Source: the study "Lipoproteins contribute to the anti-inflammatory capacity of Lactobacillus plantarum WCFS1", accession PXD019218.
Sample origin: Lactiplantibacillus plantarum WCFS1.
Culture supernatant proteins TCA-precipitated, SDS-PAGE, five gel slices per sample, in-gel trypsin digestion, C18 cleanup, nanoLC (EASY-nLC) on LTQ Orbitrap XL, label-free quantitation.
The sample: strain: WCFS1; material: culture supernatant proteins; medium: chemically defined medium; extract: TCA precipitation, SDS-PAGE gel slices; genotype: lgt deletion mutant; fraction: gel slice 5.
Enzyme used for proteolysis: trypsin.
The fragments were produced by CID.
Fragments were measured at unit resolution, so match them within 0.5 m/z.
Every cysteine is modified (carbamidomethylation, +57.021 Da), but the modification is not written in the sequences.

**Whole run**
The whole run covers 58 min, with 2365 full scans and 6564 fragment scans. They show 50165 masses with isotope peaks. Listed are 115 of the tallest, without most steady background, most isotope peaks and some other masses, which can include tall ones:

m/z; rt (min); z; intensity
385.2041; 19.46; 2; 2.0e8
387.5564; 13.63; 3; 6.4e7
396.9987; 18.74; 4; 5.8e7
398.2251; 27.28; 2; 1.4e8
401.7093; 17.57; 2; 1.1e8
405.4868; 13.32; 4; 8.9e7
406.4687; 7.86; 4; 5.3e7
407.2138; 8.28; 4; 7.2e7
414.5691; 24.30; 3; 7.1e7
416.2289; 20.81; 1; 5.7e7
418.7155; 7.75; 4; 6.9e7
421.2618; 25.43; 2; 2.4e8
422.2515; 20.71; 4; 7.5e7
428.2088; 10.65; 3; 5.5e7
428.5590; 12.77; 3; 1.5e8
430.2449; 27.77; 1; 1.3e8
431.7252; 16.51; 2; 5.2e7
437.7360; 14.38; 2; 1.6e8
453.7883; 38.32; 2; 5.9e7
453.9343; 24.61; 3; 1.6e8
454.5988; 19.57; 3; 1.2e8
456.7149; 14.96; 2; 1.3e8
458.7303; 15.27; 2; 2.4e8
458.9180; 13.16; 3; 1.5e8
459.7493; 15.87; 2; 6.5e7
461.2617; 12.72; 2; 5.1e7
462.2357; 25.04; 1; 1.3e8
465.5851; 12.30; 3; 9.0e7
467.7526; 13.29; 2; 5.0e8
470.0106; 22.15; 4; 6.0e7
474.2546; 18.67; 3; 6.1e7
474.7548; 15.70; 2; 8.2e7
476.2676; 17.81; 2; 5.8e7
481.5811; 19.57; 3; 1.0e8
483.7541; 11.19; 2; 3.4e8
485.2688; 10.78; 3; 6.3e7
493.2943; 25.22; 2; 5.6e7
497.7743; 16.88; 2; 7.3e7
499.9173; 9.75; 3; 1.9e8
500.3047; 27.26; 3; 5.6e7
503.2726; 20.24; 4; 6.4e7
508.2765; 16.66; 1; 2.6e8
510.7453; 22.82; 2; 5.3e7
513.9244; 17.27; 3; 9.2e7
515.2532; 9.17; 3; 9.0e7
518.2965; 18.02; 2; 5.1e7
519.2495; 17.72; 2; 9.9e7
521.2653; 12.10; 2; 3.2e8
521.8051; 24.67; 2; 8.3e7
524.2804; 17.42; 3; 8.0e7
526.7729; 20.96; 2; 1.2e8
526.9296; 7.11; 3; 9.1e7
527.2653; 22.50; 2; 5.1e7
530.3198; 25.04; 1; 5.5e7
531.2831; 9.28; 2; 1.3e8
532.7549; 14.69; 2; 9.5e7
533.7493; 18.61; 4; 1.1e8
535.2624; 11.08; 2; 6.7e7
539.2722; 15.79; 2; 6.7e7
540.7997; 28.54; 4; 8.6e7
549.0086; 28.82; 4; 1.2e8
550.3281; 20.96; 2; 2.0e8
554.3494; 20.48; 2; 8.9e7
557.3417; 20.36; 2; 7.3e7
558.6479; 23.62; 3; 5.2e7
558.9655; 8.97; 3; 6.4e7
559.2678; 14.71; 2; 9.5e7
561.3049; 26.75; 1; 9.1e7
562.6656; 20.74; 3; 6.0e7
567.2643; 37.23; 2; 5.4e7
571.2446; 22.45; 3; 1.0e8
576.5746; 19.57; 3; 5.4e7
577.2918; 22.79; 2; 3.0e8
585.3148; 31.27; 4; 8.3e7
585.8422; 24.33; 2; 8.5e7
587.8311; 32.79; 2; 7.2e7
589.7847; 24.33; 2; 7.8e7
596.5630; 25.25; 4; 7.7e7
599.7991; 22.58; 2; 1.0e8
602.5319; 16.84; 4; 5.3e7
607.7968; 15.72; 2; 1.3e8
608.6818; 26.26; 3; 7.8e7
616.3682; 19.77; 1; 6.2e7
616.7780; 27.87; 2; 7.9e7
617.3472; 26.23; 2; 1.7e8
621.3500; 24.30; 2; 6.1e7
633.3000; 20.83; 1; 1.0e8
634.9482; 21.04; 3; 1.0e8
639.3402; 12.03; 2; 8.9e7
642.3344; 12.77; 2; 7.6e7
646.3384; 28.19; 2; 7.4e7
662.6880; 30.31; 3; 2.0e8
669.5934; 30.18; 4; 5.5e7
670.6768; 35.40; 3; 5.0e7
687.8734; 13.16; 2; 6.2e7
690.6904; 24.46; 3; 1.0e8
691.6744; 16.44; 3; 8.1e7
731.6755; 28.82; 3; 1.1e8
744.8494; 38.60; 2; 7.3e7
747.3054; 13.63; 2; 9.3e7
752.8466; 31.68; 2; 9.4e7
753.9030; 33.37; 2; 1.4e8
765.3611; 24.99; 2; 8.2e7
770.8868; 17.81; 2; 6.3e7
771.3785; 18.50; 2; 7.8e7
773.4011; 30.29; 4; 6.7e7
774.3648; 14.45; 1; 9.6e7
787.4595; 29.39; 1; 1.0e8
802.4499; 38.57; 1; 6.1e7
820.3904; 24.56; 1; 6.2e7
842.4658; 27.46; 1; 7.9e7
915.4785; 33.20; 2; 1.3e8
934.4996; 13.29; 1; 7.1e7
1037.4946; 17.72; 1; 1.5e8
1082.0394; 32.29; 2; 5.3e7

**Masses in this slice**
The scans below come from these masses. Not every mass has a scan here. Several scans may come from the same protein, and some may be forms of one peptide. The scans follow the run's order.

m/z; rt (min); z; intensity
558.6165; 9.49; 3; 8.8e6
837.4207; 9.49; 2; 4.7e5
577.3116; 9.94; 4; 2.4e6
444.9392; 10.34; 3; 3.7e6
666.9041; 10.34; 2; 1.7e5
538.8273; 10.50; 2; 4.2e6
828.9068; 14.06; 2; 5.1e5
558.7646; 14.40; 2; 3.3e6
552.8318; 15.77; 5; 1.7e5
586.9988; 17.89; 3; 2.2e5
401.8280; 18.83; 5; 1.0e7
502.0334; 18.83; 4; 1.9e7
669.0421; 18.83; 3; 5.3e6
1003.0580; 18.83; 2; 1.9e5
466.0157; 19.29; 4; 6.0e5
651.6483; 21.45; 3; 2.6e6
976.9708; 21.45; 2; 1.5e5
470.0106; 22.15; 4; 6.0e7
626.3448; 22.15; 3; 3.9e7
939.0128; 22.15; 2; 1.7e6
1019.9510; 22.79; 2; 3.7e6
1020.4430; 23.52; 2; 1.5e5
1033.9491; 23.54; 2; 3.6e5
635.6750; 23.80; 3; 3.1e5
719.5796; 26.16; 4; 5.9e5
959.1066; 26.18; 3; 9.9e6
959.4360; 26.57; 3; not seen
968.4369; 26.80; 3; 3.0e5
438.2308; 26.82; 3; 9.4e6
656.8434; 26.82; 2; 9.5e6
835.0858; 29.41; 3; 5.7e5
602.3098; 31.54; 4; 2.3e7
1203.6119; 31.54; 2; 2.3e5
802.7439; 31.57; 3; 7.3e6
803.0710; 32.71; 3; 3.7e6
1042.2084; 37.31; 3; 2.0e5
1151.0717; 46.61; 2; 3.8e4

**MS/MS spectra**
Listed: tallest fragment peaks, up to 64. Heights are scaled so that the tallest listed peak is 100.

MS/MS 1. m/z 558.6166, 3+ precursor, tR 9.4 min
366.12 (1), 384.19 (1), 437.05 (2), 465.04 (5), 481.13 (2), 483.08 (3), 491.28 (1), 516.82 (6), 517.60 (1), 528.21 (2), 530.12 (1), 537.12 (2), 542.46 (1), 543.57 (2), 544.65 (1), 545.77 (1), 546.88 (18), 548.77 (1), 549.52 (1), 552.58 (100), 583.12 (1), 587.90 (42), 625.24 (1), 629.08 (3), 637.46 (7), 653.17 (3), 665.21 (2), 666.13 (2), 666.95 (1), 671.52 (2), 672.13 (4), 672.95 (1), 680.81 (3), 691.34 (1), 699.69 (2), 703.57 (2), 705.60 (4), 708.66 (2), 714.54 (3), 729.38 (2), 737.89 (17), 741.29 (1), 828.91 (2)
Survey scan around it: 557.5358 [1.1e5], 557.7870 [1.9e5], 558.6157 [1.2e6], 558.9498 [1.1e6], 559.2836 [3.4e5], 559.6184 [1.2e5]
Likeliest peptide: QANSVAAANRAEQTSR
How sure: 99%
Assignments: y(8)^2 481.13 | y(9)^2 516.82 | y(11)^2 587.90 | y(12)^2 637.46 | y(13)^2 680.81 | y(14)^2 737.89

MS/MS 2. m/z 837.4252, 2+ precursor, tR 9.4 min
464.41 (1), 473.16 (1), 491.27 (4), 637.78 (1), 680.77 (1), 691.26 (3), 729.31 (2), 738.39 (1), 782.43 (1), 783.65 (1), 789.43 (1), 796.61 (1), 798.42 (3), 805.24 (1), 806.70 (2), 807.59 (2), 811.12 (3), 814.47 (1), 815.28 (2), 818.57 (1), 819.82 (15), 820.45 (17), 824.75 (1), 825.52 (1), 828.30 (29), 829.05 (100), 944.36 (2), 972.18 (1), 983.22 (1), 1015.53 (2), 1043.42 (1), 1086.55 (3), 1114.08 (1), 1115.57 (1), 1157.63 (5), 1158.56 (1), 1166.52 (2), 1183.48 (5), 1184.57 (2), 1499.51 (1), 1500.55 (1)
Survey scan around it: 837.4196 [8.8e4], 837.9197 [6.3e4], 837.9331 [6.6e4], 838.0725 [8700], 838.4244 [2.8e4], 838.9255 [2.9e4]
Likeliest peptide: QANSVAAANRAEQTSR
How sure: 90%
Assignments: y(4) 491.27 | y(6) 691.26 | b(12) 1183.48 | y(8)-NH3 944.36 | y(9)-NH3 1015.53 | y(10)-NH3 1086.55 | y(11)-NH3 1157.63 | prec-H2O^2 828.30 | y(11)-NH3 iso1 1158.56 | b(12) iso1 1184.57

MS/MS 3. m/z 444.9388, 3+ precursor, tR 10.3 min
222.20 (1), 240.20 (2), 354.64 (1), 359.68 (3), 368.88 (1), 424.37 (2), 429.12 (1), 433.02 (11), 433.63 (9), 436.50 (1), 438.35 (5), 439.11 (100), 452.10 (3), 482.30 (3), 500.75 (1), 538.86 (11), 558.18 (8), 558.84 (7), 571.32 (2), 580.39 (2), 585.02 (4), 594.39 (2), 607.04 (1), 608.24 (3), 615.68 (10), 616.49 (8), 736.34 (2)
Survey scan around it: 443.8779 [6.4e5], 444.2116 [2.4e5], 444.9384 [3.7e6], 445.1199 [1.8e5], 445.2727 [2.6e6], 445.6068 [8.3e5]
Likeliest peptide: QKLVKQYQAVK
How sure: 99%
Assignments: y(5) 608.24 | y(7)^2 433.02 | y(8)^2 482.30 | y(9)^2 538.86 | b(5)-NH3 580.39 | b(10)-H2O^2 585.02 | prec-H2O^3 439.11

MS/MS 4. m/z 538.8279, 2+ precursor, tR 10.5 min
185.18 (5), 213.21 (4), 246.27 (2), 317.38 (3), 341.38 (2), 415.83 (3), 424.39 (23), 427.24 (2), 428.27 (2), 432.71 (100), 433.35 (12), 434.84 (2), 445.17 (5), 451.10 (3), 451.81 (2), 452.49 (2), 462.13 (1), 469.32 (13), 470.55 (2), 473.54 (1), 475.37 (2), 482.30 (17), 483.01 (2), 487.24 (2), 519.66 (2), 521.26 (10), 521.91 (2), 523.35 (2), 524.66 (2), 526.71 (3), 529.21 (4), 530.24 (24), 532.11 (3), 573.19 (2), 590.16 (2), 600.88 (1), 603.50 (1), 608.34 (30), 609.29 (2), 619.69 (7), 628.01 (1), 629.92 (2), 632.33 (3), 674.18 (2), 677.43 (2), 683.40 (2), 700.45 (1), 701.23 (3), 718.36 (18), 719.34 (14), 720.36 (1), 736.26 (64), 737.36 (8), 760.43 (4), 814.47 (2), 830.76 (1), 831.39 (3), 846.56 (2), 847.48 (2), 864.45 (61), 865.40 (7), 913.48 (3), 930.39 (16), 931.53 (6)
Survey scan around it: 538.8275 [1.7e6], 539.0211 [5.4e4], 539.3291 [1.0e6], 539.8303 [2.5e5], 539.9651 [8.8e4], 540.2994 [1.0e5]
Relative to scan 3, this peptide measures about 256.15 Da lighter. The peaks in common include that scan's y(5), y(7)^2 and y(8)^2.
Likeliest peptide: LVKQYQAVK
How sure: 99%
Assignments: y(2) 246.27 | y(3) 317.38 | y(4) 445.17 | y(5) 608.34 | y(6) 736.26 | y(7) 864.45 | y(7)^2 432.71 | y(8)^2 482.30 | b(2) 213.21 | b(3) 341.38 | b(4) 469.32 | b(5) 632.33 | b(6) 760.43 | b(7) 831.39 | b(8) 930.39 | y(4)-H2O 427.24 | y(6)-H2O 718.36 | b(8)-NH3 913.48 | a(2) 185.18 | y(5) iso1 609.29 | y(6) iso1 737.36 | y(7) iso1 865.40 | b(8) iso1 931.53

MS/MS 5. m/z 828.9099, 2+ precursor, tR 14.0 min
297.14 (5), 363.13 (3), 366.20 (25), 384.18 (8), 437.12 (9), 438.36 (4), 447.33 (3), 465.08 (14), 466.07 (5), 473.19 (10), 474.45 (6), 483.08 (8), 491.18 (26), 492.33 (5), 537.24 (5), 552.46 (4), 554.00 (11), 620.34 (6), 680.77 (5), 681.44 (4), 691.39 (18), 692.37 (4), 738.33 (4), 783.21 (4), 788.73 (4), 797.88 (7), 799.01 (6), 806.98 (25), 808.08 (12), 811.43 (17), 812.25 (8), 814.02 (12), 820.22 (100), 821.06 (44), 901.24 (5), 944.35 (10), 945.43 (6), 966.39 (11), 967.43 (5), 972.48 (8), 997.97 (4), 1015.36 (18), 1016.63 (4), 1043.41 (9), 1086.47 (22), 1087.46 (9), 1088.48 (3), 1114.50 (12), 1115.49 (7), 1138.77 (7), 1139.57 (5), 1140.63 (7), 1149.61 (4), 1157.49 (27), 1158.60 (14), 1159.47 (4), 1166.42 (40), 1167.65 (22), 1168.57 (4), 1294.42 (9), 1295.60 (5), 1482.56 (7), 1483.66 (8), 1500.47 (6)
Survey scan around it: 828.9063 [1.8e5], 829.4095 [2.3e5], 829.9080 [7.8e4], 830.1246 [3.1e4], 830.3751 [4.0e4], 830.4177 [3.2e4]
Relative to scan 2, the neutral mass is about 17.03 Da lighter. Recurring here: scan 2's y(4) and y(6). Shifted by that mass: scan 2's b(12) to 1166.42.
Likeliest peptide: (-17.03)-QANSVAAANRAEQTSR
How sure: 99%
Assignments: y(3) 363.13 | y(4) 491.18 | y(5) 620.34 | y(6) 691.39 | y(10)^2 552.46 | y(13)^2 680.77 | b(3) 297.14 | b(4) 384.18 | b(5) 483.08 | b(6) 554.00 | b(10) 966.39 | b(12) 1166.42 | b(13) 1294.42 | b(15) 1482.56 | y(4)-H2O 473.19 | y(8)-NH3 944.35 | y(9)-NH3 1015.36 | y(10)-NH3 1086.47 | y(11)-NH3 1157.49 | b(4)-H2O 366.20 | b(5)-H2O 465.08 | b(6)-NH3 537.24 | b(12)-NH3 1149.61 | prec-H2O^2 820.22 | y(4) iso1 492.33 | y(6) iso1 692.37 | y(8)-NH3 iso1 945.43 | b(10) iso1 967.43 | y(10)-NH3 iso1 1087.46 | y(11)-NH3 iso1 1158.60 | b(13) iso1 1295.60 | b(15) iso1 1483.66

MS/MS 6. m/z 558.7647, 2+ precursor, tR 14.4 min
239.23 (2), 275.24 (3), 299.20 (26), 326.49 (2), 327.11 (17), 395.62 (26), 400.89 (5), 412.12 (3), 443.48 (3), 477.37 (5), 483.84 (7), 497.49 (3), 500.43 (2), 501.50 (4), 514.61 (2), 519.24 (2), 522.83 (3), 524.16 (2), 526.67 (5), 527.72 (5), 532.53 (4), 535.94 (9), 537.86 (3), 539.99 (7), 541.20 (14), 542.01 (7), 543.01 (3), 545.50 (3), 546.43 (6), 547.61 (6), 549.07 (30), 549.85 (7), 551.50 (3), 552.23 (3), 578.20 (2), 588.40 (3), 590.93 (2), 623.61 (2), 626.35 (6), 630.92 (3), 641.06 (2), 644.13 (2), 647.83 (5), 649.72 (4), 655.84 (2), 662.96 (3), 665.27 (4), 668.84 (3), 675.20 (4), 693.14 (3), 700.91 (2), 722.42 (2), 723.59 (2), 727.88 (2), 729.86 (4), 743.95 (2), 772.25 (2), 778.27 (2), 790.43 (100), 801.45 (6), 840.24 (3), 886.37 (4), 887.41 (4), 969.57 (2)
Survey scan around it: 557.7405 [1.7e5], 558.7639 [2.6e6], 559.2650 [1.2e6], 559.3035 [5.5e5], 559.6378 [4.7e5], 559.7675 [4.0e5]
Likeliest peptide: YYPDSGSVTK
How sure: 98%
Assignments: y(8) 790.43 | y(8)^2 395.62 | b(2) 327.11 | b(5) 626.35 | b(6)-H2O 665.27 | a(2) 299.20

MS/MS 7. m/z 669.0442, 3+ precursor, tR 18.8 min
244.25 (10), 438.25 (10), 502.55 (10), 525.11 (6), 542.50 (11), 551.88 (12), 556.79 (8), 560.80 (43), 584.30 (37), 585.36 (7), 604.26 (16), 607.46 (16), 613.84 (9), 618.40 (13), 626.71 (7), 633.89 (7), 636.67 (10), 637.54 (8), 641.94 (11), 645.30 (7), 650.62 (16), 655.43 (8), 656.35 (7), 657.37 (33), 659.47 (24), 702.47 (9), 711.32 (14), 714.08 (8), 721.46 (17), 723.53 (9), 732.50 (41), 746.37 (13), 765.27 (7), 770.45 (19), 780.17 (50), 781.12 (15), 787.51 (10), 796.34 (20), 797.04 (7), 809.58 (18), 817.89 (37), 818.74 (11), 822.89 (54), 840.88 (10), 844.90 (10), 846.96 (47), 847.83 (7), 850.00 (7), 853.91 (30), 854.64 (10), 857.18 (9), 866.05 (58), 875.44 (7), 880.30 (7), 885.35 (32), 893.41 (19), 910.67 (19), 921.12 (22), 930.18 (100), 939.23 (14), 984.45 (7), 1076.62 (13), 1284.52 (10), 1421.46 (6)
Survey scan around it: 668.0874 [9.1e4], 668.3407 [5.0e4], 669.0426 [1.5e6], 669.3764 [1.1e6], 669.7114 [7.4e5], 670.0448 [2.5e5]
Likeliest peptide: ANIDKLDDVQATHPVIKK
How sure: 99%
Assignments: y(4)^2 244.25 | y(5) 584.30 | y(6) 721.46 | y(8) 893.41 | y(10)^2 560.80 | y(11)^2 618.40 | y(13)^2 732.50 | y(14)^2 796.34 | y(15)^2 853.91 | y(16)^2 910.67 | y(16)^3 607.46 | y(17)^3 645.30 | b(6) 655.43 | b(7) 770.45 | b(8) 885.35 | b(9) 984.45 | b(10)^2 556.79 | b(12) 1284.52 | b(13) 1421.46 | b(13)^2 711.32 | b(15)^2 809.58 | b(16)^2 866.05 | b(17)^2 930.18 | y(8)-H2O 875.44 | y(10)-H2O^2 551.88 | y(13)-H2O^2 723.53 | y(14)-H2O^2 787.51 | y(15)-H2O^2 844.90 | b(5)-NH3 525.11 | b(12)-H2O^2 633.89 | b(13)-H2O^2 702.47 | b(17)-H2O^2 921.12 | y(5) iso1 585.36

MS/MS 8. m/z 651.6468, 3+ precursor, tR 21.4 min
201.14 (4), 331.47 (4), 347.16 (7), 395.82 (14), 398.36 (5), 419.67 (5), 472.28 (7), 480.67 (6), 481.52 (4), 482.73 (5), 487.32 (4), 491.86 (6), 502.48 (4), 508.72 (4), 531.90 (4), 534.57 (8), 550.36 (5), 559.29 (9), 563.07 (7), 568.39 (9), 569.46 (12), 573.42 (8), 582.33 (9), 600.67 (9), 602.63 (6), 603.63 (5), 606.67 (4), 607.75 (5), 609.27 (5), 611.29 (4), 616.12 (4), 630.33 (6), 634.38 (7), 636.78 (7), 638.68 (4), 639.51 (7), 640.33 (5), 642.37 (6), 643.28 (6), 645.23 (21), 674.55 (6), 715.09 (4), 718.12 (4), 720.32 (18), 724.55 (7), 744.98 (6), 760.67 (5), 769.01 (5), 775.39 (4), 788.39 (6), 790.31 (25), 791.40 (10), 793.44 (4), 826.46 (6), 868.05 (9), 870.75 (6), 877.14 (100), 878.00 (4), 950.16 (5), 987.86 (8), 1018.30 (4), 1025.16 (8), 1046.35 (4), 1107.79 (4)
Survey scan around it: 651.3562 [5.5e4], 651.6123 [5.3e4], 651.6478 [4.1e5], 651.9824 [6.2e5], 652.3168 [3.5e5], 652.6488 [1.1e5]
Likeliest peptide: TVTDTYRYYPDSGSVTK
How sure: 99%
Assignments: y(8) 790.31 | y(8)^2 395.82 | y(11)^2 636.78 | y(13)^2 769.01 | y(14)^2 826.46 | y(15)^2 877.14 | b(2) 201.14 | b(9)^2 582.33 | y(15)-H2O^2 868.05 | y(8) iso1 791.40

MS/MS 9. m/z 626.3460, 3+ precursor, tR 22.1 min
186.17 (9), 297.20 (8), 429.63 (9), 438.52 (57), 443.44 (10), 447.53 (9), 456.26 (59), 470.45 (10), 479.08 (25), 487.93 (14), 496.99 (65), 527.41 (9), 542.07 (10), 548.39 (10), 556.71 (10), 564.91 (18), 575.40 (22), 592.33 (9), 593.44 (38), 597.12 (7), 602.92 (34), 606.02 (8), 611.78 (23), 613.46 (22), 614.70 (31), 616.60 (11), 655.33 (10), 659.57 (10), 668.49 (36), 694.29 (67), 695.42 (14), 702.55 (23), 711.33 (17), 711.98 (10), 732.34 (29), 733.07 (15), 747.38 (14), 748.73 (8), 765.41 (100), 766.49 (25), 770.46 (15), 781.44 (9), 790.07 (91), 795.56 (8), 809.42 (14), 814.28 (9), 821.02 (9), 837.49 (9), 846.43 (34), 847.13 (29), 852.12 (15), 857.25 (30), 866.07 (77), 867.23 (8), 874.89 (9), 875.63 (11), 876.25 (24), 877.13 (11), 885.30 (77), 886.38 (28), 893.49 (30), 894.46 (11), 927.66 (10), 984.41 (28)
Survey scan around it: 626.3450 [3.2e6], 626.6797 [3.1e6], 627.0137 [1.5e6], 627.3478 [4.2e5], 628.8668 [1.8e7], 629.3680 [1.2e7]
Against scan 7, the neutral mass is about 128.09 Da lighter. Shared peaks include that scan's b(6), b(7), b(8), b(9), b(10)^2, b(13)^2, b(15)^2 and b(16)^2. Shifted by that mass, divided by the ion's charge: that scan's y(5) to 456.26 (y(4) here), y(6) to 593.44 (y(5) here), y(8) to 765.41 (y(7) here), y(10)^2 to 496.99 (y(9)^2 here), y(13)^2 to 668.49 (y(12)^2 here).
Likeliest peptide: ANIDKLDDVQATHPVIK
How sure: 99%
Assignments: y(4) 456.26 | y(5) 593.44 | y(5)^2 297.20 | y(6) 694.29 | y(7) 765.41 | y(8) 893.49 | y(8)^2 447.53 | y(9)^2 496.99 | y(11)^2 611.78 | y(12)^2 668.49 | y(13)^2 732.34 | y(14)^2 790.07 | y(15)^2 846.43 | y(15)^3 564.91 | b(2) 186.17 | b(6) 655.33 | b(7) 770.46 | b(8) 885.30 | b(8)^2 443.44 | b(9) 984.41 | b(10)^2 556.71 | b(11)^2 592.33 | b(13)^2 711.33 | b(15)^2 809.42 | b(16)^2 866.07 | y(7)-H2O 747.38 | y(16)^3 or y(11)-H2O^2 602.92 | y(6) iso1 695.42 | y(7) iso1 766.49 | b(8) iso1 886.38 | y(8) iso1 894.46

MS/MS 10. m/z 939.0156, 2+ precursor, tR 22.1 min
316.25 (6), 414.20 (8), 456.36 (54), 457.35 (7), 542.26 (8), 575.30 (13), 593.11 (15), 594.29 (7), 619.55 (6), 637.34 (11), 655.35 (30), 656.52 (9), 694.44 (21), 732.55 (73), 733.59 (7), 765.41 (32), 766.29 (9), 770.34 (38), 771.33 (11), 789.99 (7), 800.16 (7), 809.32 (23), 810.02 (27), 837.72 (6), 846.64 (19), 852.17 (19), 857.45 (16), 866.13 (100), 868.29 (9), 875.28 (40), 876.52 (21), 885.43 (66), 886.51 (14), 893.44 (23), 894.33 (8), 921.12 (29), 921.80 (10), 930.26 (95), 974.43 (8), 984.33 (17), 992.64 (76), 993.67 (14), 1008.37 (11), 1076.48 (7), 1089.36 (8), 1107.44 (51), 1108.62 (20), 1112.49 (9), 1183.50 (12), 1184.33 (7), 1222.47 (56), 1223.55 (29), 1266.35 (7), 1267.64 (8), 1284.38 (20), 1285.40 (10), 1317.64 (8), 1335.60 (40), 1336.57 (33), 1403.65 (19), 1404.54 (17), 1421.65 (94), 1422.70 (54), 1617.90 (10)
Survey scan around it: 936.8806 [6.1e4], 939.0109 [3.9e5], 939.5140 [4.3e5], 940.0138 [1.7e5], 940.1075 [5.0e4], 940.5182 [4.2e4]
The same neutral mass as scan 9, at another charge and at about the same time. Recurring here: scan 9's y(4), y(5), y(6), y(7), y(8), y(13)^2, y(14)^2 and y(15)^2.
Likeliest peptide: ANIDKLDDVQATHPVIK
How sure: 99%
Assignments: y(4) 456.36 | y(5) 593.11 | y(6) 694.44 | y(7) 765.41 | y(8) 893.44 | y(9) 992.64 | y(10) 1107.44 | y(11) 1222.47 | y(12) 1335.60 | y(13)^2 732.55 | y(14)^2 789.99 | y(15)^2 846.64 | b(4) 414.20 | b(5) 542.26 | b(6) 655.35 | b(7) 770.34 | b(8) 885.43 | b(9) 984.33 | b(10) 1112.49 | b(11) 1183.50 | b(12) 1284.38 | b(13) 1421.65 | b(15) 1617.90 | b(15)^2 809.32 | b(16)^2 866.13 | y(5)-H2O 575.30 | y(9)-H2O 974.43 | y(10)-H2O 1089.36 | y(12)-H2O 1317.64 | b(6)-H2O 637.34 | b(8)-NH3 868.29 | b(12)-NH3 1267.64 | b(13)-H2O 1403.65 | prec-H2O^2 930.26 | y(4) iso1 457.35 | y(5) iso1 594.29 | b(6) iso1 656.52 | y(7) iso1 766.29 | b(7) iso1 771.33 | b(8) iso1 886.51 | y(8) iso1 894.33 | y(9) iso1 993.67 | y(10) iso1 1108.62 | b(11) iso1 1184.33 | y(11) iso1 1223.55 | b(12) iso1 1285.40 | y(12) iso1 1336.57 | b(13)-H2O iso1 1404.54 | b(13) iso1 1422.70

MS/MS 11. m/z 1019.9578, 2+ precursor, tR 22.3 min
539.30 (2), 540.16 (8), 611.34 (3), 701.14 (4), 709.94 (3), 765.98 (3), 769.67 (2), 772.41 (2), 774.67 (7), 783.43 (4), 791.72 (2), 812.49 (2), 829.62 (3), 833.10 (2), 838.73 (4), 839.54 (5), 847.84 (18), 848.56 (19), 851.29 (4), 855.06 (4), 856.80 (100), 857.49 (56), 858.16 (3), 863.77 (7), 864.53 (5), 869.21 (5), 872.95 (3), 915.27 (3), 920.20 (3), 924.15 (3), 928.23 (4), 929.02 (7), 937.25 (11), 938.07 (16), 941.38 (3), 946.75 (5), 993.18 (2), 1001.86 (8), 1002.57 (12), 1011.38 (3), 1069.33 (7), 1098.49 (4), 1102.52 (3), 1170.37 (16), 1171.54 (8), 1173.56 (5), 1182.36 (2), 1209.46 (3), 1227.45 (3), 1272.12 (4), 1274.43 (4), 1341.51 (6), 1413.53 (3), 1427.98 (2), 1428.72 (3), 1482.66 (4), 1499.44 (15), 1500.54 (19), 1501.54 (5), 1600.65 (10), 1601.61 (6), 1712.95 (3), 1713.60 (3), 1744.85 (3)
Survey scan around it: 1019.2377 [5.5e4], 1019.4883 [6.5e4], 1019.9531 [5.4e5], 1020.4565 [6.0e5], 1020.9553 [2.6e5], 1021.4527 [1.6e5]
Likeliest peptide: YYPDSGSVTKENSATGSFE
How sure: 99%
Assignments: y(5) 540.16 | y(9) 941.38 | y(10) 1069.33 | y(11) 1170.37 | y(14) 1413.53 | y(15) 1500.54 | y(17)^2 856.80 | b(8) 869.21 | b(10) 1098.49 | b(11) 1227.45 | b(12) 1341.51 | b(14) 1499.44 | b(15) 1600.65 | y(9)-NH3 924.15 | y(17)-H2O^2 847.84 | b(8)-H2O 851.29 | b(11)-H2O 1209.46 | b(18)-H2O^2 937.25 | y(18)^2 or b(18)-NH3^2 938.07 | y(11) iso1 1171.54 | y(15) iso1 1501.54 | b(15) iso1 1601.61

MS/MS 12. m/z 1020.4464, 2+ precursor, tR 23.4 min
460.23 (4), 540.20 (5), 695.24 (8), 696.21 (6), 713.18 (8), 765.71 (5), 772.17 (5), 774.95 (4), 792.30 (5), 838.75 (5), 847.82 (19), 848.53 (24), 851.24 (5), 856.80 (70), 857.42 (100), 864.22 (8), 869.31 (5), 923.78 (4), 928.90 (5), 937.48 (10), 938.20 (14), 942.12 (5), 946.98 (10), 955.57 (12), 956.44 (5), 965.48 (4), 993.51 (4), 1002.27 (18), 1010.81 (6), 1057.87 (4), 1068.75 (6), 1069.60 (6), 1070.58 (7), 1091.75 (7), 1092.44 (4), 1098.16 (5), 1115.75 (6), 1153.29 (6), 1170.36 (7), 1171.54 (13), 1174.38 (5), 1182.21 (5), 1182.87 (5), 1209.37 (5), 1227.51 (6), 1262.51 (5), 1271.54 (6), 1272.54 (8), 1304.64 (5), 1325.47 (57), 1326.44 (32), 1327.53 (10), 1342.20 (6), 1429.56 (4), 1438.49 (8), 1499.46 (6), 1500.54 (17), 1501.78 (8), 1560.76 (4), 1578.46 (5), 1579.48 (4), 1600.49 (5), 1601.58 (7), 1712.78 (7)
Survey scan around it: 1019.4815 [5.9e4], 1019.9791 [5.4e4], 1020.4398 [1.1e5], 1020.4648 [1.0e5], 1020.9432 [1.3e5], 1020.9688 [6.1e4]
Relative to scan 11, the neutral mass is about 0.98 Da heavier. The peaks in common include that scan's b(8), b(11) and y(5).
Likeliest peptide: YYPDSGSVTKEN(+0.98)SATGSFE
How sure: 95%
Assignments: y(5) 540.20 | y(11) 1171.54 | y(17)^2 857.42 | b(8) 869.31 | b(11) 1227.51 | b(13) 1429.56 | b(14) 1500.54 | b(15) 1601.58 | b(18)^2 946.98 | y(17)-H2O^2 848.53 | b(8)-H2O 851.24 | b(12)-NH3 1325.47 | b(12)-NH3 iso1 1326.44

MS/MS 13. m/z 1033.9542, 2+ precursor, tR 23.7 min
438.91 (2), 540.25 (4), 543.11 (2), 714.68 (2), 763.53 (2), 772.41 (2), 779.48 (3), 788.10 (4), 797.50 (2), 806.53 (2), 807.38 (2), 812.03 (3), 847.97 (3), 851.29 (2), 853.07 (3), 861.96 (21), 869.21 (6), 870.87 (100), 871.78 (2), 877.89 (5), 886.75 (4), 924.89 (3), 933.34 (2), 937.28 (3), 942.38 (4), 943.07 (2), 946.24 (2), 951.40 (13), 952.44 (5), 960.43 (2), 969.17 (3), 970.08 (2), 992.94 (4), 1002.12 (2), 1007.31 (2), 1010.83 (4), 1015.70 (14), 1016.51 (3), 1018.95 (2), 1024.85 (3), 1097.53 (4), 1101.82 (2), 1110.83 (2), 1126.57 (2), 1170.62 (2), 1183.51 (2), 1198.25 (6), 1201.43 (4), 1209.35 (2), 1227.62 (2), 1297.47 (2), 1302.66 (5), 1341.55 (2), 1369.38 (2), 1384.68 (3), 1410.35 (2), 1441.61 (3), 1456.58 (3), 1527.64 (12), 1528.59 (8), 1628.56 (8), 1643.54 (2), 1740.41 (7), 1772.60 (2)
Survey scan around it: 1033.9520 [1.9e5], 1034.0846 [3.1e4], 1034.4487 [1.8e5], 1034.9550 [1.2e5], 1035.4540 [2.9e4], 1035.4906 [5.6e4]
Against scan 11, this peptide measures about 27.99 Da heavier. Recurring here: that scan's b(8), b(11), b(12) and y(5). Moved by the same mass: scan 11's b(14) to 1527.64, b(15) to 1628.56, y(9) to 969.17, y(10) to 1097.53, y(14) to 1441.61.
Likeliest peptide: YYPDSGSVTKENS(+27.99)ATGSFE
How sure: 85%
Competing matches: anything else 15%
Assignments: y(4) 438.91 | y(5) 540.25 | y(9) 969.17 | y(10) 1097.53 | y(13) 1384.68 | y(14) 1441.61 | y(17)^2 870.87 | b(8) 869.21 | b(11) 1227.62 | b(12) 1341.55 | b(13) 1456.58 | b(14) 1527.64 | b(15) 1628.56 | b(17) 1772.60 | y(17)-H2O^2 861.96 | b(8)-H2O 851.29 | b(11)-H2O 1209.35 | a(9) 942.38 | y(9)-H2O or b(18)-H2O^2 951.40 | prec-H2O^2 1024.85 | y(9) iso1 970.08

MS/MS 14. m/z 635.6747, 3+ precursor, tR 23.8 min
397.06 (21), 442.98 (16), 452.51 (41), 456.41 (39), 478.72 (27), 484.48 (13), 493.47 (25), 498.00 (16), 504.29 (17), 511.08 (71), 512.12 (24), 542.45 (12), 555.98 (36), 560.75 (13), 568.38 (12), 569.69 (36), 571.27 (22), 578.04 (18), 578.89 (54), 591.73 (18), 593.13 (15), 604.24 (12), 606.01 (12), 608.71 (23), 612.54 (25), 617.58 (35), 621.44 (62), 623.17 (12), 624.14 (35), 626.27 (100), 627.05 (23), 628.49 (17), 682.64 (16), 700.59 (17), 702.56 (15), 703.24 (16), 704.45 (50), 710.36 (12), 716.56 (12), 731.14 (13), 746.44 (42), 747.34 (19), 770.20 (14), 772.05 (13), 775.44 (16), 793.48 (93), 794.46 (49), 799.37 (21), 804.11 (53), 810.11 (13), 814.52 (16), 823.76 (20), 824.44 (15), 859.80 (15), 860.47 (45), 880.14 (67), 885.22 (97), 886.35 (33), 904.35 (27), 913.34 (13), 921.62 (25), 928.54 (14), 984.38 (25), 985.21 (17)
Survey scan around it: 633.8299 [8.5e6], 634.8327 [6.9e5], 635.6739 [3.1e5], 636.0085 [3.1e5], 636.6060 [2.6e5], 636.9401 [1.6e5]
Against scan 10, the neutral mass is about 27.99 Da heavier. Recurring here: that scan's b(5), b(9) and y(4). Moved by the same mass, divided by the ion's charge: scan 10's b(15)^2 to 823.76, b(16)^2 to 880.14, y(7) to 793.48, y(8) to 921.62, y(13)^2 to 746.44.
Likeliest peptide: ANIDKLDDVQAT(+27.99)HPVIK
How sure: 75%
Competing matches: anything else 25%
Assignments: y(4) 456.41 | y(7) 793.48 | y(8) 921.62 | y(9)^2 511.08 | y(11)^2 626.27 | y(12)^2 682.64 | y(13)^2 746.44 | y(14)^2 804.11 | y(15)^2 860.47 | b(5) 542.45 | b(9) 984.38 | b(15)^2 823.76 | b(16)^2 880.14 | y(7)-H2O 775.44 | y(7) iso1 794.46 | b(9) iso1 985.21

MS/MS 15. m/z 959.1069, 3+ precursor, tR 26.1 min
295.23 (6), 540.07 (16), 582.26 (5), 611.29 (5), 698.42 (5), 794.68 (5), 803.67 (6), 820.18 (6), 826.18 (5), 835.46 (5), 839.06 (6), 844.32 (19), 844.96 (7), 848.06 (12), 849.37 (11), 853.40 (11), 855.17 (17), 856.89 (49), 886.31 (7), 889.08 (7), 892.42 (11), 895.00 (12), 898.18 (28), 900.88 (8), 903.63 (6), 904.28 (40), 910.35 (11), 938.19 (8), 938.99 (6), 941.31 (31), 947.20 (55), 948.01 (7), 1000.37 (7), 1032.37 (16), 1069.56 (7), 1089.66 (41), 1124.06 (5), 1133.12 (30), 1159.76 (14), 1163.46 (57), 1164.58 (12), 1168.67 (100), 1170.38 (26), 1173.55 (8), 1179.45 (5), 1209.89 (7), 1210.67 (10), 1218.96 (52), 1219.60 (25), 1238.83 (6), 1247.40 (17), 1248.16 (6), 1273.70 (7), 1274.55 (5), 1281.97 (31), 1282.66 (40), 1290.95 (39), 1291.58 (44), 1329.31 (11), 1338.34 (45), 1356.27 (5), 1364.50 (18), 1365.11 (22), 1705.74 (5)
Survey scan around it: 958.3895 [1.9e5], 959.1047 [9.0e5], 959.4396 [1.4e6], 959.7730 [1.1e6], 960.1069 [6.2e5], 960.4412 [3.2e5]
Relative to scan 11, this peptide measures about 836.40 Da heavier. Shared peaks include that scan's y(5), y(9), y(10), y(11) and y(17)^2. Moved by the same mass: scan 11's b(8) to 1705.74 (b(15) here).
Likeliest peptide: TVTDTYRYYPDSGSVTKENSATGSFE
How sure: 99%
Assignments: y(2) 295.23 | y(5) 540.07 | y(6) 611.29 | y(9) 941.31 | y(10) 1069.56 | y(11) 1170.38 | y(17)^2 856.89 | y(18)^2 938.19 | y(21)^2 1179.45 | y(24)^2 1338.34 | y(24)^3 892.42 | b(8) 1000.37 | b(9) 1163.46 | b(9)^2 582.26 | b(14)^2 803.67 | b(15) 1705.74 | b(15)^2 853.40 | b(16)^2 904.28 | b(18)^2 1032.37 | b(19)^2 1089.66 | b(20)^2 1133.12 | b(21)^2 1168.67 | b(22)^2 1218.96 | b(23)^2 1247.40 | b(24)^2 1291.58 | b(25)^2 1365.11 | b(25)^3 910.35 | y(17)-H2O^2 848.06 | b(14)-H2O^2 794.68 | b(15)-H2O^2 844.32 | b(16)-H2O^2 895.00 | b(20)-H2O^2 1124.06 | b(22)-H2O^2 1209.89 | b(24)-H2O^2 1281.97 | b(24)-H2O^3 855.17 | y(24)-H2O^2 or y(24)-NH3^2 1329.31 | b(9) iso1 1164.58

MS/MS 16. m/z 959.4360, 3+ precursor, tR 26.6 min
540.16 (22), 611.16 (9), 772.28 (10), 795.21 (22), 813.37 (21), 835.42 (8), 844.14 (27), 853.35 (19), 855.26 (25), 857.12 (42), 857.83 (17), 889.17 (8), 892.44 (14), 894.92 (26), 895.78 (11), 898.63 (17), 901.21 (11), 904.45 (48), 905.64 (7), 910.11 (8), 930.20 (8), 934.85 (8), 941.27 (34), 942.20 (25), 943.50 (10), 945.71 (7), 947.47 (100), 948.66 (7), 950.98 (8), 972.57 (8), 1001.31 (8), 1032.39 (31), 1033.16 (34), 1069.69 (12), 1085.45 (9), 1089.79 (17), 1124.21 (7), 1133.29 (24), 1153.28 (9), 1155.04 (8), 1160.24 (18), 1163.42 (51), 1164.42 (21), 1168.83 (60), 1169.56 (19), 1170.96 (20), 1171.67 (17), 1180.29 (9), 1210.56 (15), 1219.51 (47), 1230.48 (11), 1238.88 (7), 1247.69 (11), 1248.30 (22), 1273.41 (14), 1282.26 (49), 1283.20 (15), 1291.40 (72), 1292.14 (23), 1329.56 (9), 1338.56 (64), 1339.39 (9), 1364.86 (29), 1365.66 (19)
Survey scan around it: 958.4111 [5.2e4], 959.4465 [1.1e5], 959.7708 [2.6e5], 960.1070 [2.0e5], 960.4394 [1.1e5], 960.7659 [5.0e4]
Compared with scan 15, the neutral mass is about 0.99 Da heavier. Shared peaks include that scan's b(18)^2, b(20)^2, b(21)^2, b(24)^2, y(5), y(6), y(17)^2 and y(24)^2.
Likeliest peptide: TVTDTYRYYPDSGSVTKEN(+0.98)SATGSFE
How sure: 90%
Assignments: y(5) 540.16 | y(6) 611.16 | y(8) 813.37 | y(17)^2 857.12 | y(21)^2 1180.29 | y(22)^2 1230.48 | y(24)^2 1338.56 | b(9) 1163.42 | b(15)^2 853.35 | b(18)^2 1032.39 | b(20)^2 1133.29 | b(21)^2 1168.83 | b(22)^2 1219.51 | b(23)^2 1248.30 | b(24)^2 1291.40 | b(16)-H2O^2 894.92 | b(22)-H2O^2 1210.56 | b(9) iso1 1164.42

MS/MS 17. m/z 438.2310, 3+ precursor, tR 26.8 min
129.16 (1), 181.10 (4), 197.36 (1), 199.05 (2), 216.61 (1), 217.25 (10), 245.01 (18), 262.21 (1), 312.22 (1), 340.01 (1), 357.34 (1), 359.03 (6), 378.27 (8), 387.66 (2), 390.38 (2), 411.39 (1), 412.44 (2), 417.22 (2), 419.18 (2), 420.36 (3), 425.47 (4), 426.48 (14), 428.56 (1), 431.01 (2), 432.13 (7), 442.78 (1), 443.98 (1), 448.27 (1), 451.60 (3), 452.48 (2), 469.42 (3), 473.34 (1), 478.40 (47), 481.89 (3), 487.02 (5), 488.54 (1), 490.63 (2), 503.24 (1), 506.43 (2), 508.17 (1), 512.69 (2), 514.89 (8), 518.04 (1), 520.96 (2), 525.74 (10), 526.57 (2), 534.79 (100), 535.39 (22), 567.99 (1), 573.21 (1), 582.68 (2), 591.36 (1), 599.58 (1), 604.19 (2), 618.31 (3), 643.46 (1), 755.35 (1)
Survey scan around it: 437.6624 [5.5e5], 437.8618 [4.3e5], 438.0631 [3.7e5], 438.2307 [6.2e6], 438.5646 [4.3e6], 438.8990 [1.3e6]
Likeliest peptide: DELSIHDLATAK
How sure: 99%
Assignments: y(6) 618.31 | y(7)^2 378.27 | y(9)^2 478.40 | y(10)^2 534.79 | b(2) 245.01 | y(9)-H2O^2 469.42 | y(10)-H2O^2 525.74 | a(2) 217.25

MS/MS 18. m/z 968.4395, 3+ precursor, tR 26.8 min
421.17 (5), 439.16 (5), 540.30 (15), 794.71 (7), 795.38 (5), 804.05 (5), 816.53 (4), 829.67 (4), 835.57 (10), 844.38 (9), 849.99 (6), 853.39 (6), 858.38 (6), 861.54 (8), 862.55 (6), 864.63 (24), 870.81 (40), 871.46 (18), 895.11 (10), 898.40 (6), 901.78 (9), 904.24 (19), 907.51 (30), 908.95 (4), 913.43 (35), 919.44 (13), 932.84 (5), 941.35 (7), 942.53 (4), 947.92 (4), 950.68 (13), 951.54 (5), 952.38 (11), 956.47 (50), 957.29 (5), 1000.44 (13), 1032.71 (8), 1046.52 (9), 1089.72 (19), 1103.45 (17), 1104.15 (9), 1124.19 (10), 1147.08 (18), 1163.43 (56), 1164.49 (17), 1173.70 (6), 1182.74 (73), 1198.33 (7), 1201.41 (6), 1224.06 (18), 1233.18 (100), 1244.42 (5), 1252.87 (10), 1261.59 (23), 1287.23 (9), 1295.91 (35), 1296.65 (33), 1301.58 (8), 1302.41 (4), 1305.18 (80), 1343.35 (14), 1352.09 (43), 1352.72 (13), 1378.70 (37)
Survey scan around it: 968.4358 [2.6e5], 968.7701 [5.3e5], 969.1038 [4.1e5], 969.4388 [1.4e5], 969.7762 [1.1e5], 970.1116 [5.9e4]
Likeliest peptide: TVTDTYRYYPDSGSVT(+27.99)KENSATGSFE
How sure: 40%
Competing matches: TVTDTYRYYPDSGSVTKENS(+27.99)ATGSFE 15%; TVTDTYRYYPDSGS(+27.99)VTKENSATGSFE 15%; TVTDTYRYYPDS(+27.99)GSVTKENSATGSFE 15%
The fragments leave the site open.
Assignments, taking the likeliest candidate: y(4) 439.16 | y(5) 540.30 | y(9) 941.35 | y(11) 1198.33 | y(17)^2 870.81 | y(18)^2 952.38 | y(23)^2 1301.58 | y(24)^2 1352.09 | y(24)^3 901.78 | b(8) 1000.44 | b(9) 1163.43 | b(14)^2 804.05 | b(15)^2 853.39 | b(18)^2 1046.52 | b(20)^2 1147.08 | b(21)^2 1182.74 | b(22)^2 1233.18 | b(23)^2 1261.59 | b(24)^2 1305.18 | b(25)^2 1378.70 | b(25)^3 919.44 | y(4)-H2O 421.17 | b(15)-H2O^2 844.38 | b(16)-H2O^2 908.95 | b(21)-H2O^2 1173.70 | b(22)-H2O^2 1224.06 | y(9) iso1 942.53 | b(9) iso1 1164.49

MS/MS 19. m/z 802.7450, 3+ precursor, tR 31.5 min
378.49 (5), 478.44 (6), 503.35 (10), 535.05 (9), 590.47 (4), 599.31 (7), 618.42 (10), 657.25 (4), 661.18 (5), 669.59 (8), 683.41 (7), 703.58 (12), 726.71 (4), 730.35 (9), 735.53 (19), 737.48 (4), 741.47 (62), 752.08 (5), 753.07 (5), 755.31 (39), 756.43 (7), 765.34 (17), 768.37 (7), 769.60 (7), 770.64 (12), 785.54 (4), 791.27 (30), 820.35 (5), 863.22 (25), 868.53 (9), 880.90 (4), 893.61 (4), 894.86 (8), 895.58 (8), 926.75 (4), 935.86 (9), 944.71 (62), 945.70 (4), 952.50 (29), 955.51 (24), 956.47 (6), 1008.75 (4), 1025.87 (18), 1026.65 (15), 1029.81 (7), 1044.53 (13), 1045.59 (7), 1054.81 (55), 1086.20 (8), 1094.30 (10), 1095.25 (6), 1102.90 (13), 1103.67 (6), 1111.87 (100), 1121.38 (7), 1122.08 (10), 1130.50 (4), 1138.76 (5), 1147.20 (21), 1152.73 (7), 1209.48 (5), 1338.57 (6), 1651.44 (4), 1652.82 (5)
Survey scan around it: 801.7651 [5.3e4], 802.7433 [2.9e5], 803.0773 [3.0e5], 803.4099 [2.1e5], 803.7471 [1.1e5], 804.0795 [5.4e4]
Relative to scan 17, the neutral mass is about 1093.54 Da heavier. Shared peaks include scan 17's y(6), y(9)^2 and y(10)^2. Shifted by that mass: that scan's b(2) to 1338.57 (b(12) here).
Likeliest peptide: LANGYYNAARDELSIHDLATAK
How sure: 99%
Assignments: y(5) 503.35 | y(6) 618.42 | y(7) 755.31 | y(8) 868.53 | y(9) 955.51 | y(9)^2 478.44 | y(10)^2 535.05 | y(11)^2 599.31 | y(14)^2 770.64 | y(16)^2 863.22 | y(17)^2 944.71 | y(18)^2 1025.87 | y(19)^2 1054.81 | y(19)^3 703.58 | y(20)^2 1111.87 | y(20)^3 741.47 | y(21)^2 1147.20 | y(21)^3 765.34 | b(11) 1209.48 | b(12) 1338.57 | b(16)^2 894.86 | b(17)^2 952.50 | b(19)^2 1044.53 | b(20)^3 730.35 | b(21)^2 1130.50 | y(7)-H2O 737.48 | y(11)-H2O^2 590.47 | b(20)-H2O^2 1086.20 | a(7) 768.37 | y(7) iso1 756.43 | y(9) iso1 956.47

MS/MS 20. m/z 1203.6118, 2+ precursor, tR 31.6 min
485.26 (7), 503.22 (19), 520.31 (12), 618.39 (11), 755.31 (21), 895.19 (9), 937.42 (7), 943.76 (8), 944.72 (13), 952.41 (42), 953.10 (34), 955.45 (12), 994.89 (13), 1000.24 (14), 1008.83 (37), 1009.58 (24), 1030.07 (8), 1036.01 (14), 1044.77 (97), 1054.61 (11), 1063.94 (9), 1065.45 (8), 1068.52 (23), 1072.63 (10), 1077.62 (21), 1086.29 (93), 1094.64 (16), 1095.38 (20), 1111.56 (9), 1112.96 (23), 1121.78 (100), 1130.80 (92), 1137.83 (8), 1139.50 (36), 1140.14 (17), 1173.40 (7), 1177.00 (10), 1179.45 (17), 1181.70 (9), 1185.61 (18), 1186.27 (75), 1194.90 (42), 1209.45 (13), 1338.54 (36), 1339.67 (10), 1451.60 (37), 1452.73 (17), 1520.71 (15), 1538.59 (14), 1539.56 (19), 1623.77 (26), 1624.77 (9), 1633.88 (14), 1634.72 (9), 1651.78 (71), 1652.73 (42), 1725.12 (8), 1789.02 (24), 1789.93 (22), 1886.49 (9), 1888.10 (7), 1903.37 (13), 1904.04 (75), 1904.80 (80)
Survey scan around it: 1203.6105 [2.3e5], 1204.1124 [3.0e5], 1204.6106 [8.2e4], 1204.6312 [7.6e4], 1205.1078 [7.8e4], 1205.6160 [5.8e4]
The same neutral mass as scan 19, in a different charge state and at about the same time. Recurring here: that scan's b(21)^2, y(5), y(6), y(7), y(9), y(17)^2, y(19)^2 and y(20)^2.
Likeliest peptide: LANGYYNAARDELSIHDLATAK
How sure: 99%
Assignments: y(5) 503.22 | y(6) 618.39 | y(7) 755.31 | y(9) 955.45 | y(10) 1068.52 | y(17)^2 944.72 | y(19)^2 1054.61 | y(20)^2 1111.56 | b(11) 1209.45 | b(12) 1338.54 | b(13) 1451.60 | b(14) 1538.59 | b(15) 1651.78 | b(17)^2 952.41 | b(21)^2 1130.80 | y(5)-H2O 485.26 | y(9)-H2O 937.42 | y(21)-H2O^2 1137.83 | b(14)-H2O 1520.71 | a(15) 1623.77 | prec-H2O^2 1194.90 | b(12) iso1 1339.67 | b(13) iso1 1452.73 | b(15) iso1 1652.73

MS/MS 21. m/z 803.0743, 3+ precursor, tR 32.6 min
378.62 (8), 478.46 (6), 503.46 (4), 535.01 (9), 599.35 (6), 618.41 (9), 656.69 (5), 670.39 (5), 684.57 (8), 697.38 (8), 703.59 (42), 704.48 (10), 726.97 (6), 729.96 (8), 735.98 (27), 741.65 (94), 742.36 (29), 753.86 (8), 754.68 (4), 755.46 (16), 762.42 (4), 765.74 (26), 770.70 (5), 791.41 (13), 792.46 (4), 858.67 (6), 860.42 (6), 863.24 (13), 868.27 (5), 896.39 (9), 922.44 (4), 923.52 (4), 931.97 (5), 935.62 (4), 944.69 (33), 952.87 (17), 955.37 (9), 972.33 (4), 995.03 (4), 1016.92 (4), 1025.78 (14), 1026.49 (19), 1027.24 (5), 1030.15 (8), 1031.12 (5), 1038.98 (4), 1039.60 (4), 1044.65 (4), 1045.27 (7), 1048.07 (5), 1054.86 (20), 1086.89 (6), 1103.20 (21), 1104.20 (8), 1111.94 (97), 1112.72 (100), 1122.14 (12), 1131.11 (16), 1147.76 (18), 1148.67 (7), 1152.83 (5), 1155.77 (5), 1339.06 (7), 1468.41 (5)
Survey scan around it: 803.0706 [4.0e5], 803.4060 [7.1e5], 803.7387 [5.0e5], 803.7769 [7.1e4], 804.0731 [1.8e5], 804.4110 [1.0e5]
Against scan 19, this peptide measures about 0.99 Da heavier. The peaks in common include that scan's y(11)^2, y(16)^2, y(17)^2, y(19)^2, y(19)^3, y(20)^2, y(20)^3 and y(21)^3.
Likeliest peptide: LAN(+0.98)GYYNAARDELSIHDLATAK
How sure: 55%
Competing matches: LANGYYN(+0.98)AARDELSIHDLATAK 20%; anything else 25%
The fragments leave the site open.
Assignments, taking the likeliest candidate: y(5) 503.46 | y(6) 618.41 | y(7) 755.46 | y(9) 955.37 | y(9)^2 478.46 | y(10)^2 535.01 | y(11)^2 599.35 | y(16)^2 863.24 | y(17)^2 944.69 | y(18)^2 1026.49 | y(18)^3 684.57 | y(19)^2 1054.86 | y(19)^3 703.59 | y(20)^2 1111.94 | y(20)^3 741.65 | y(21)^2 1147.76 | y(21)^3 765.74 | b(12)^2 670.39 | b(13)^2 726.97 | b(17)^2 952.87 | b(19)^2 1045.27 | b(21)^2 1131.11 | y(20)-H2O^2 1103.20 | b(9)-NH3 922.44 | b(21)-H2O^2 1122.14

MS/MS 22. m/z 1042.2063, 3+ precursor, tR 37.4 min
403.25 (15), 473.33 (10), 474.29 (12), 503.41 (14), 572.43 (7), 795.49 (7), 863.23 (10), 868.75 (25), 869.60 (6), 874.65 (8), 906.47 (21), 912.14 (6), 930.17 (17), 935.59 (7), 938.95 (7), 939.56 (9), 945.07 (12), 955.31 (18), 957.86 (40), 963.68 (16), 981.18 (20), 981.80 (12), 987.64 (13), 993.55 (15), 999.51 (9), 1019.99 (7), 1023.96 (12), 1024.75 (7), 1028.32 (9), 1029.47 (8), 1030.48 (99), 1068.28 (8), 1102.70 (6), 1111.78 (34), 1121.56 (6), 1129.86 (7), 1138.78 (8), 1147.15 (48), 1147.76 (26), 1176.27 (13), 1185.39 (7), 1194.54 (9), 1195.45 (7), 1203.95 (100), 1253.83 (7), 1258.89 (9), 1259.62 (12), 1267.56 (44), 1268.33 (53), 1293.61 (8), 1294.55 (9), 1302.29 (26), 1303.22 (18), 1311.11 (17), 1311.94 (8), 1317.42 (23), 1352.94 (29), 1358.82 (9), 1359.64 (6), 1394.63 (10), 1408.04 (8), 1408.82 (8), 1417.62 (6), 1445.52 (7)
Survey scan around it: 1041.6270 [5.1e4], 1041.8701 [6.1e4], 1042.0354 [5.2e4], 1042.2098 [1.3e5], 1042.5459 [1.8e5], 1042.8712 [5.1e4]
Likeliest peptide: QYQAVKLANGYYNAARDELSIHDLATAK via the M+1 peak
How sure: 98%
Assignments: y(5) 503.41 | y(16)^2 863.23 | y(20)^2 1111.78 | y(21)^2 1147.15 | y(22)^2 1203.95 | y(23)^2 1267.56 | y(24)^2 1317.42 | y(25)^2 1352.94 | b(21)^2 1185.39 | b(22)^2 1253.83 | b(23)^2 1311.11 | y(17)-H2O^2 935.59 | y(20)-H2O^2 1102.70 | y(23)-H2O^2 1258.89 | y(26)-H2O^2 1408.04 | b(3)-NH3 403.25 | b(4)-H2O 473.33 | b(4)-NH3 474.29 | b(5)-H2O 572.43 | b(21)-H2O^2 1176.27 | b(23)-H2O^2 1302.29 | b(24)-H2O^2 1358.82 | b(23)^3 or a(8) 874.65 | b(17)-H2O^2 or y(9) 955.31 | b(27)^3 or y(27)-H2O^3 993.55 | y(27)^3 or b(9)-NH3 999.51

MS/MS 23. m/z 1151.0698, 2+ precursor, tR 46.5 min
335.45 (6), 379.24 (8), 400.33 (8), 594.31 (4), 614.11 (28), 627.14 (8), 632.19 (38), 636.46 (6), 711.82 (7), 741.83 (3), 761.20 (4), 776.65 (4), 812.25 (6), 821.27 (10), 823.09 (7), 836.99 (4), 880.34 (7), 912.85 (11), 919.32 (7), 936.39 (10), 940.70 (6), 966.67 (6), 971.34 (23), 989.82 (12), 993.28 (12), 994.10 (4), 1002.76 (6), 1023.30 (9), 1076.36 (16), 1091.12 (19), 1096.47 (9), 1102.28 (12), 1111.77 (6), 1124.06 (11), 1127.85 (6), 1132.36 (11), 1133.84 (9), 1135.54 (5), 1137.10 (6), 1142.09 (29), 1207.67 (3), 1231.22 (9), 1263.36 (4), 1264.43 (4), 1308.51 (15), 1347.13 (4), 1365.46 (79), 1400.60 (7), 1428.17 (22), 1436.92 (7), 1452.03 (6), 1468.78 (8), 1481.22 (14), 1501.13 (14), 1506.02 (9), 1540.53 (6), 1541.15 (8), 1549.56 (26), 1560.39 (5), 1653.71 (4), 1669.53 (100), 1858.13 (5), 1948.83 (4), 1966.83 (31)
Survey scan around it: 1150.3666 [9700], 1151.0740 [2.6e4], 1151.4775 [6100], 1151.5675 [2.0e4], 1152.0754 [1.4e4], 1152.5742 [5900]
Likeliest peptide: FCALFLLAGCTSQAEPSISTK
How sure: 90%
Assignments: y(6) 632.19 | y(7) 761.20 | y(12) 1308.51 | y(13) 1365.46 | y(15) 1549.56 | b(8) 936.39 | b(9) 993.28 | b(14) 1540.53 | b(15) 1669.53 | b(18) 1966.83 | y(6)-H2O 614.11 | b(8)-NH3 919.32 | b(10)-H2O 1135.54 | b(18)-H2O 1948.83 | prec-H2O^2 1142.09 | b(9) iso1 994.10

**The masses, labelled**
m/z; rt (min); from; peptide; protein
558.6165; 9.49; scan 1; QANSVAAANRAEQTSR; Lipoprotein (F9UNC9)
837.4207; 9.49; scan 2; QANSVAAANRAEQTSR; Lipoprotein (F9UNC9)
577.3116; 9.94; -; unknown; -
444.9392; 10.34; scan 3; QKLVKQYQAVK; Lipoprotein (F9UKV7)
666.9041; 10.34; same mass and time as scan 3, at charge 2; QKLVKQYQAVK; Lipoprotein (F9UKV7)
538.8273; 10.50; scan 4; LVKQYQAVK; Lipoprotein (F9UKV7)
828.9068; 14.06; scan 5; (-17.03)-QANSVAAANRAEQTSR; Lipoprotein (F9UNC9)
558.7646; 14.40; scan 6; YYPDSGSVTK; Lipoprotein (F9UKV7)
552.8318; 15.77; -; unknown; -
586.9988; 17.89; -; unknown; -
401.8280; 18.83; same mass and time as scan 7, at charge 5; ANIDKLDDVQATHPVIKK; Lipoprotein (F9UKV7)
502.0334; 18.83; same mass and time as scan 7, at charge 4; ANIDKLDDVQATHPVIKK; Lipoprotein (F9UKV7)
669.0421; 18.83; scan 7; ANIDKLDDVQATHPVIKK; Lipoprotein (F9UKV7)
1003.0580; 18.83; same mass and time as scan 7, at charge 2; ANIDKLDDVQATHPVIKK; Lipoprotein (F9UKV7)
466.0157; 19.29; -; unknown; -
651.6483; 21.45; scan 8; TVTDTYRYYPDSGSVTK; Lipoprotein (F9UKV7)
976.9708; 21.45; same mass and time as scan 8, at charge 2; TVTDTYRYYPDSGSVTK; Lipoprotein (F9UKV7)
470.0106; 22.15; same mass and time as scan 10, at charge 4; ANIDKLDDVQATHPVIK; Lipoprotein (F9UKV7)
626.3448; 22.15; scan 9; ANIDKLDDVQATHPVIK; Lipoprotein (F9UKV7)
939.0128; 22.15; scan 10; ANIDKLDDVQATHPVIK; Lipoprotein (F9UKV7)
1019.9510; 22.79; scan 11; YYPDSGSVTKENSATGSFE; Lipoprotein (F9UKV7)
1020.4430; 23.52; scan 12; YYPDSGSVTKEN(+0.98)SATGSFE; Lipoprotein (F9UKV7)
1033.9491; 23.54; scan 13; YYPDSGSVTKENS(+27.99)ATGSFE; Lipoprotein (F9UKV7)
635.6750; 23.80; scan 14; ANIDKLDDVQAT(+27.99)HPVIK (uncertain); Lipoprotein (F9UKV7), if the peptide is right
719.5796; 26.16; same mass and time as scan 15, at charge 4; TVTDTYRYYPDSGSVTKENSATGSFE; Lipoprotein (F9UKV7)
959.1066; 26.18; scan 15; TVTDTYRYYPDSGSVTKENSATGSFE; Lipoprotein (F9UKV7)
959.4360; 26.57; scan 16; TVTDTYRYYPDSGSVTKEN(+0.98)SATGSFE; Lipoprotein (F9UKV7)
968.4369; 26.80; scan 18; TVTDTYRYYPDSGSVT(+27.99)KENSATGSFE (site uncertain); Lipoprotein (F9UKV7)
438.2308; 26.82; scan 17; DELSIHDLATAK; Lipoprotein (F9UKV7)
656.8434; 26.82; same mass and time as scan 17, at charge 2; DELSIHDLATAK; Lipoprotein (F9UKV7)
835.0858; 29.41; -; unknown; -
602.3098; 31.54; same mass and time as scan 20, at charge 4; LANGYYNAARDELSIHDLATAK; Lipoprotein (F9UKV7)
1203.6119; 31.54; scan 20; LANGYYNAARDELSIHDLATAK; Lipoprotein (F9UKV7)
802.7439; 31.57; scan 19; LANGYYNAARDELSIHDLATAK; Lipoprotein (F9UKV7)
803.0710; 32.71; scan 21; LAN(+0.98)GYYNAARDELSIHDLATAK (uncertain); Lipoprotein (F9UKV7), if the peptide is right
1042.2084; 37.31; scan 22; QYQAVKLANGYYNAARDELSIHDLATAK via the M+1 peak; Lipoprotein (F9UKV7)
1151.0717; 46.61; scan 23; FCALFLLAGCTSQAEPSISTK; Lipoprotein (F9UNC9)

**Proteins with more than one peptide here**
- Scans 1, 2, 5 and 23: 2 peptides of Lipoprotein (lp_1369, F9UNC9). These scans cover residues 9-45 of its 141 residues.
- Scans 3, 4, 6, 7, 8, 9, 10, 11, 12, 13, 15, 16, 17, 18, 19, 20 and 22: 11 peptides of Lipoprotein (lp_0473, F9UKV7). These scans cover residues 126-176 and 303-328 of its 328 residues. Scans 14 and 21 may belong here too.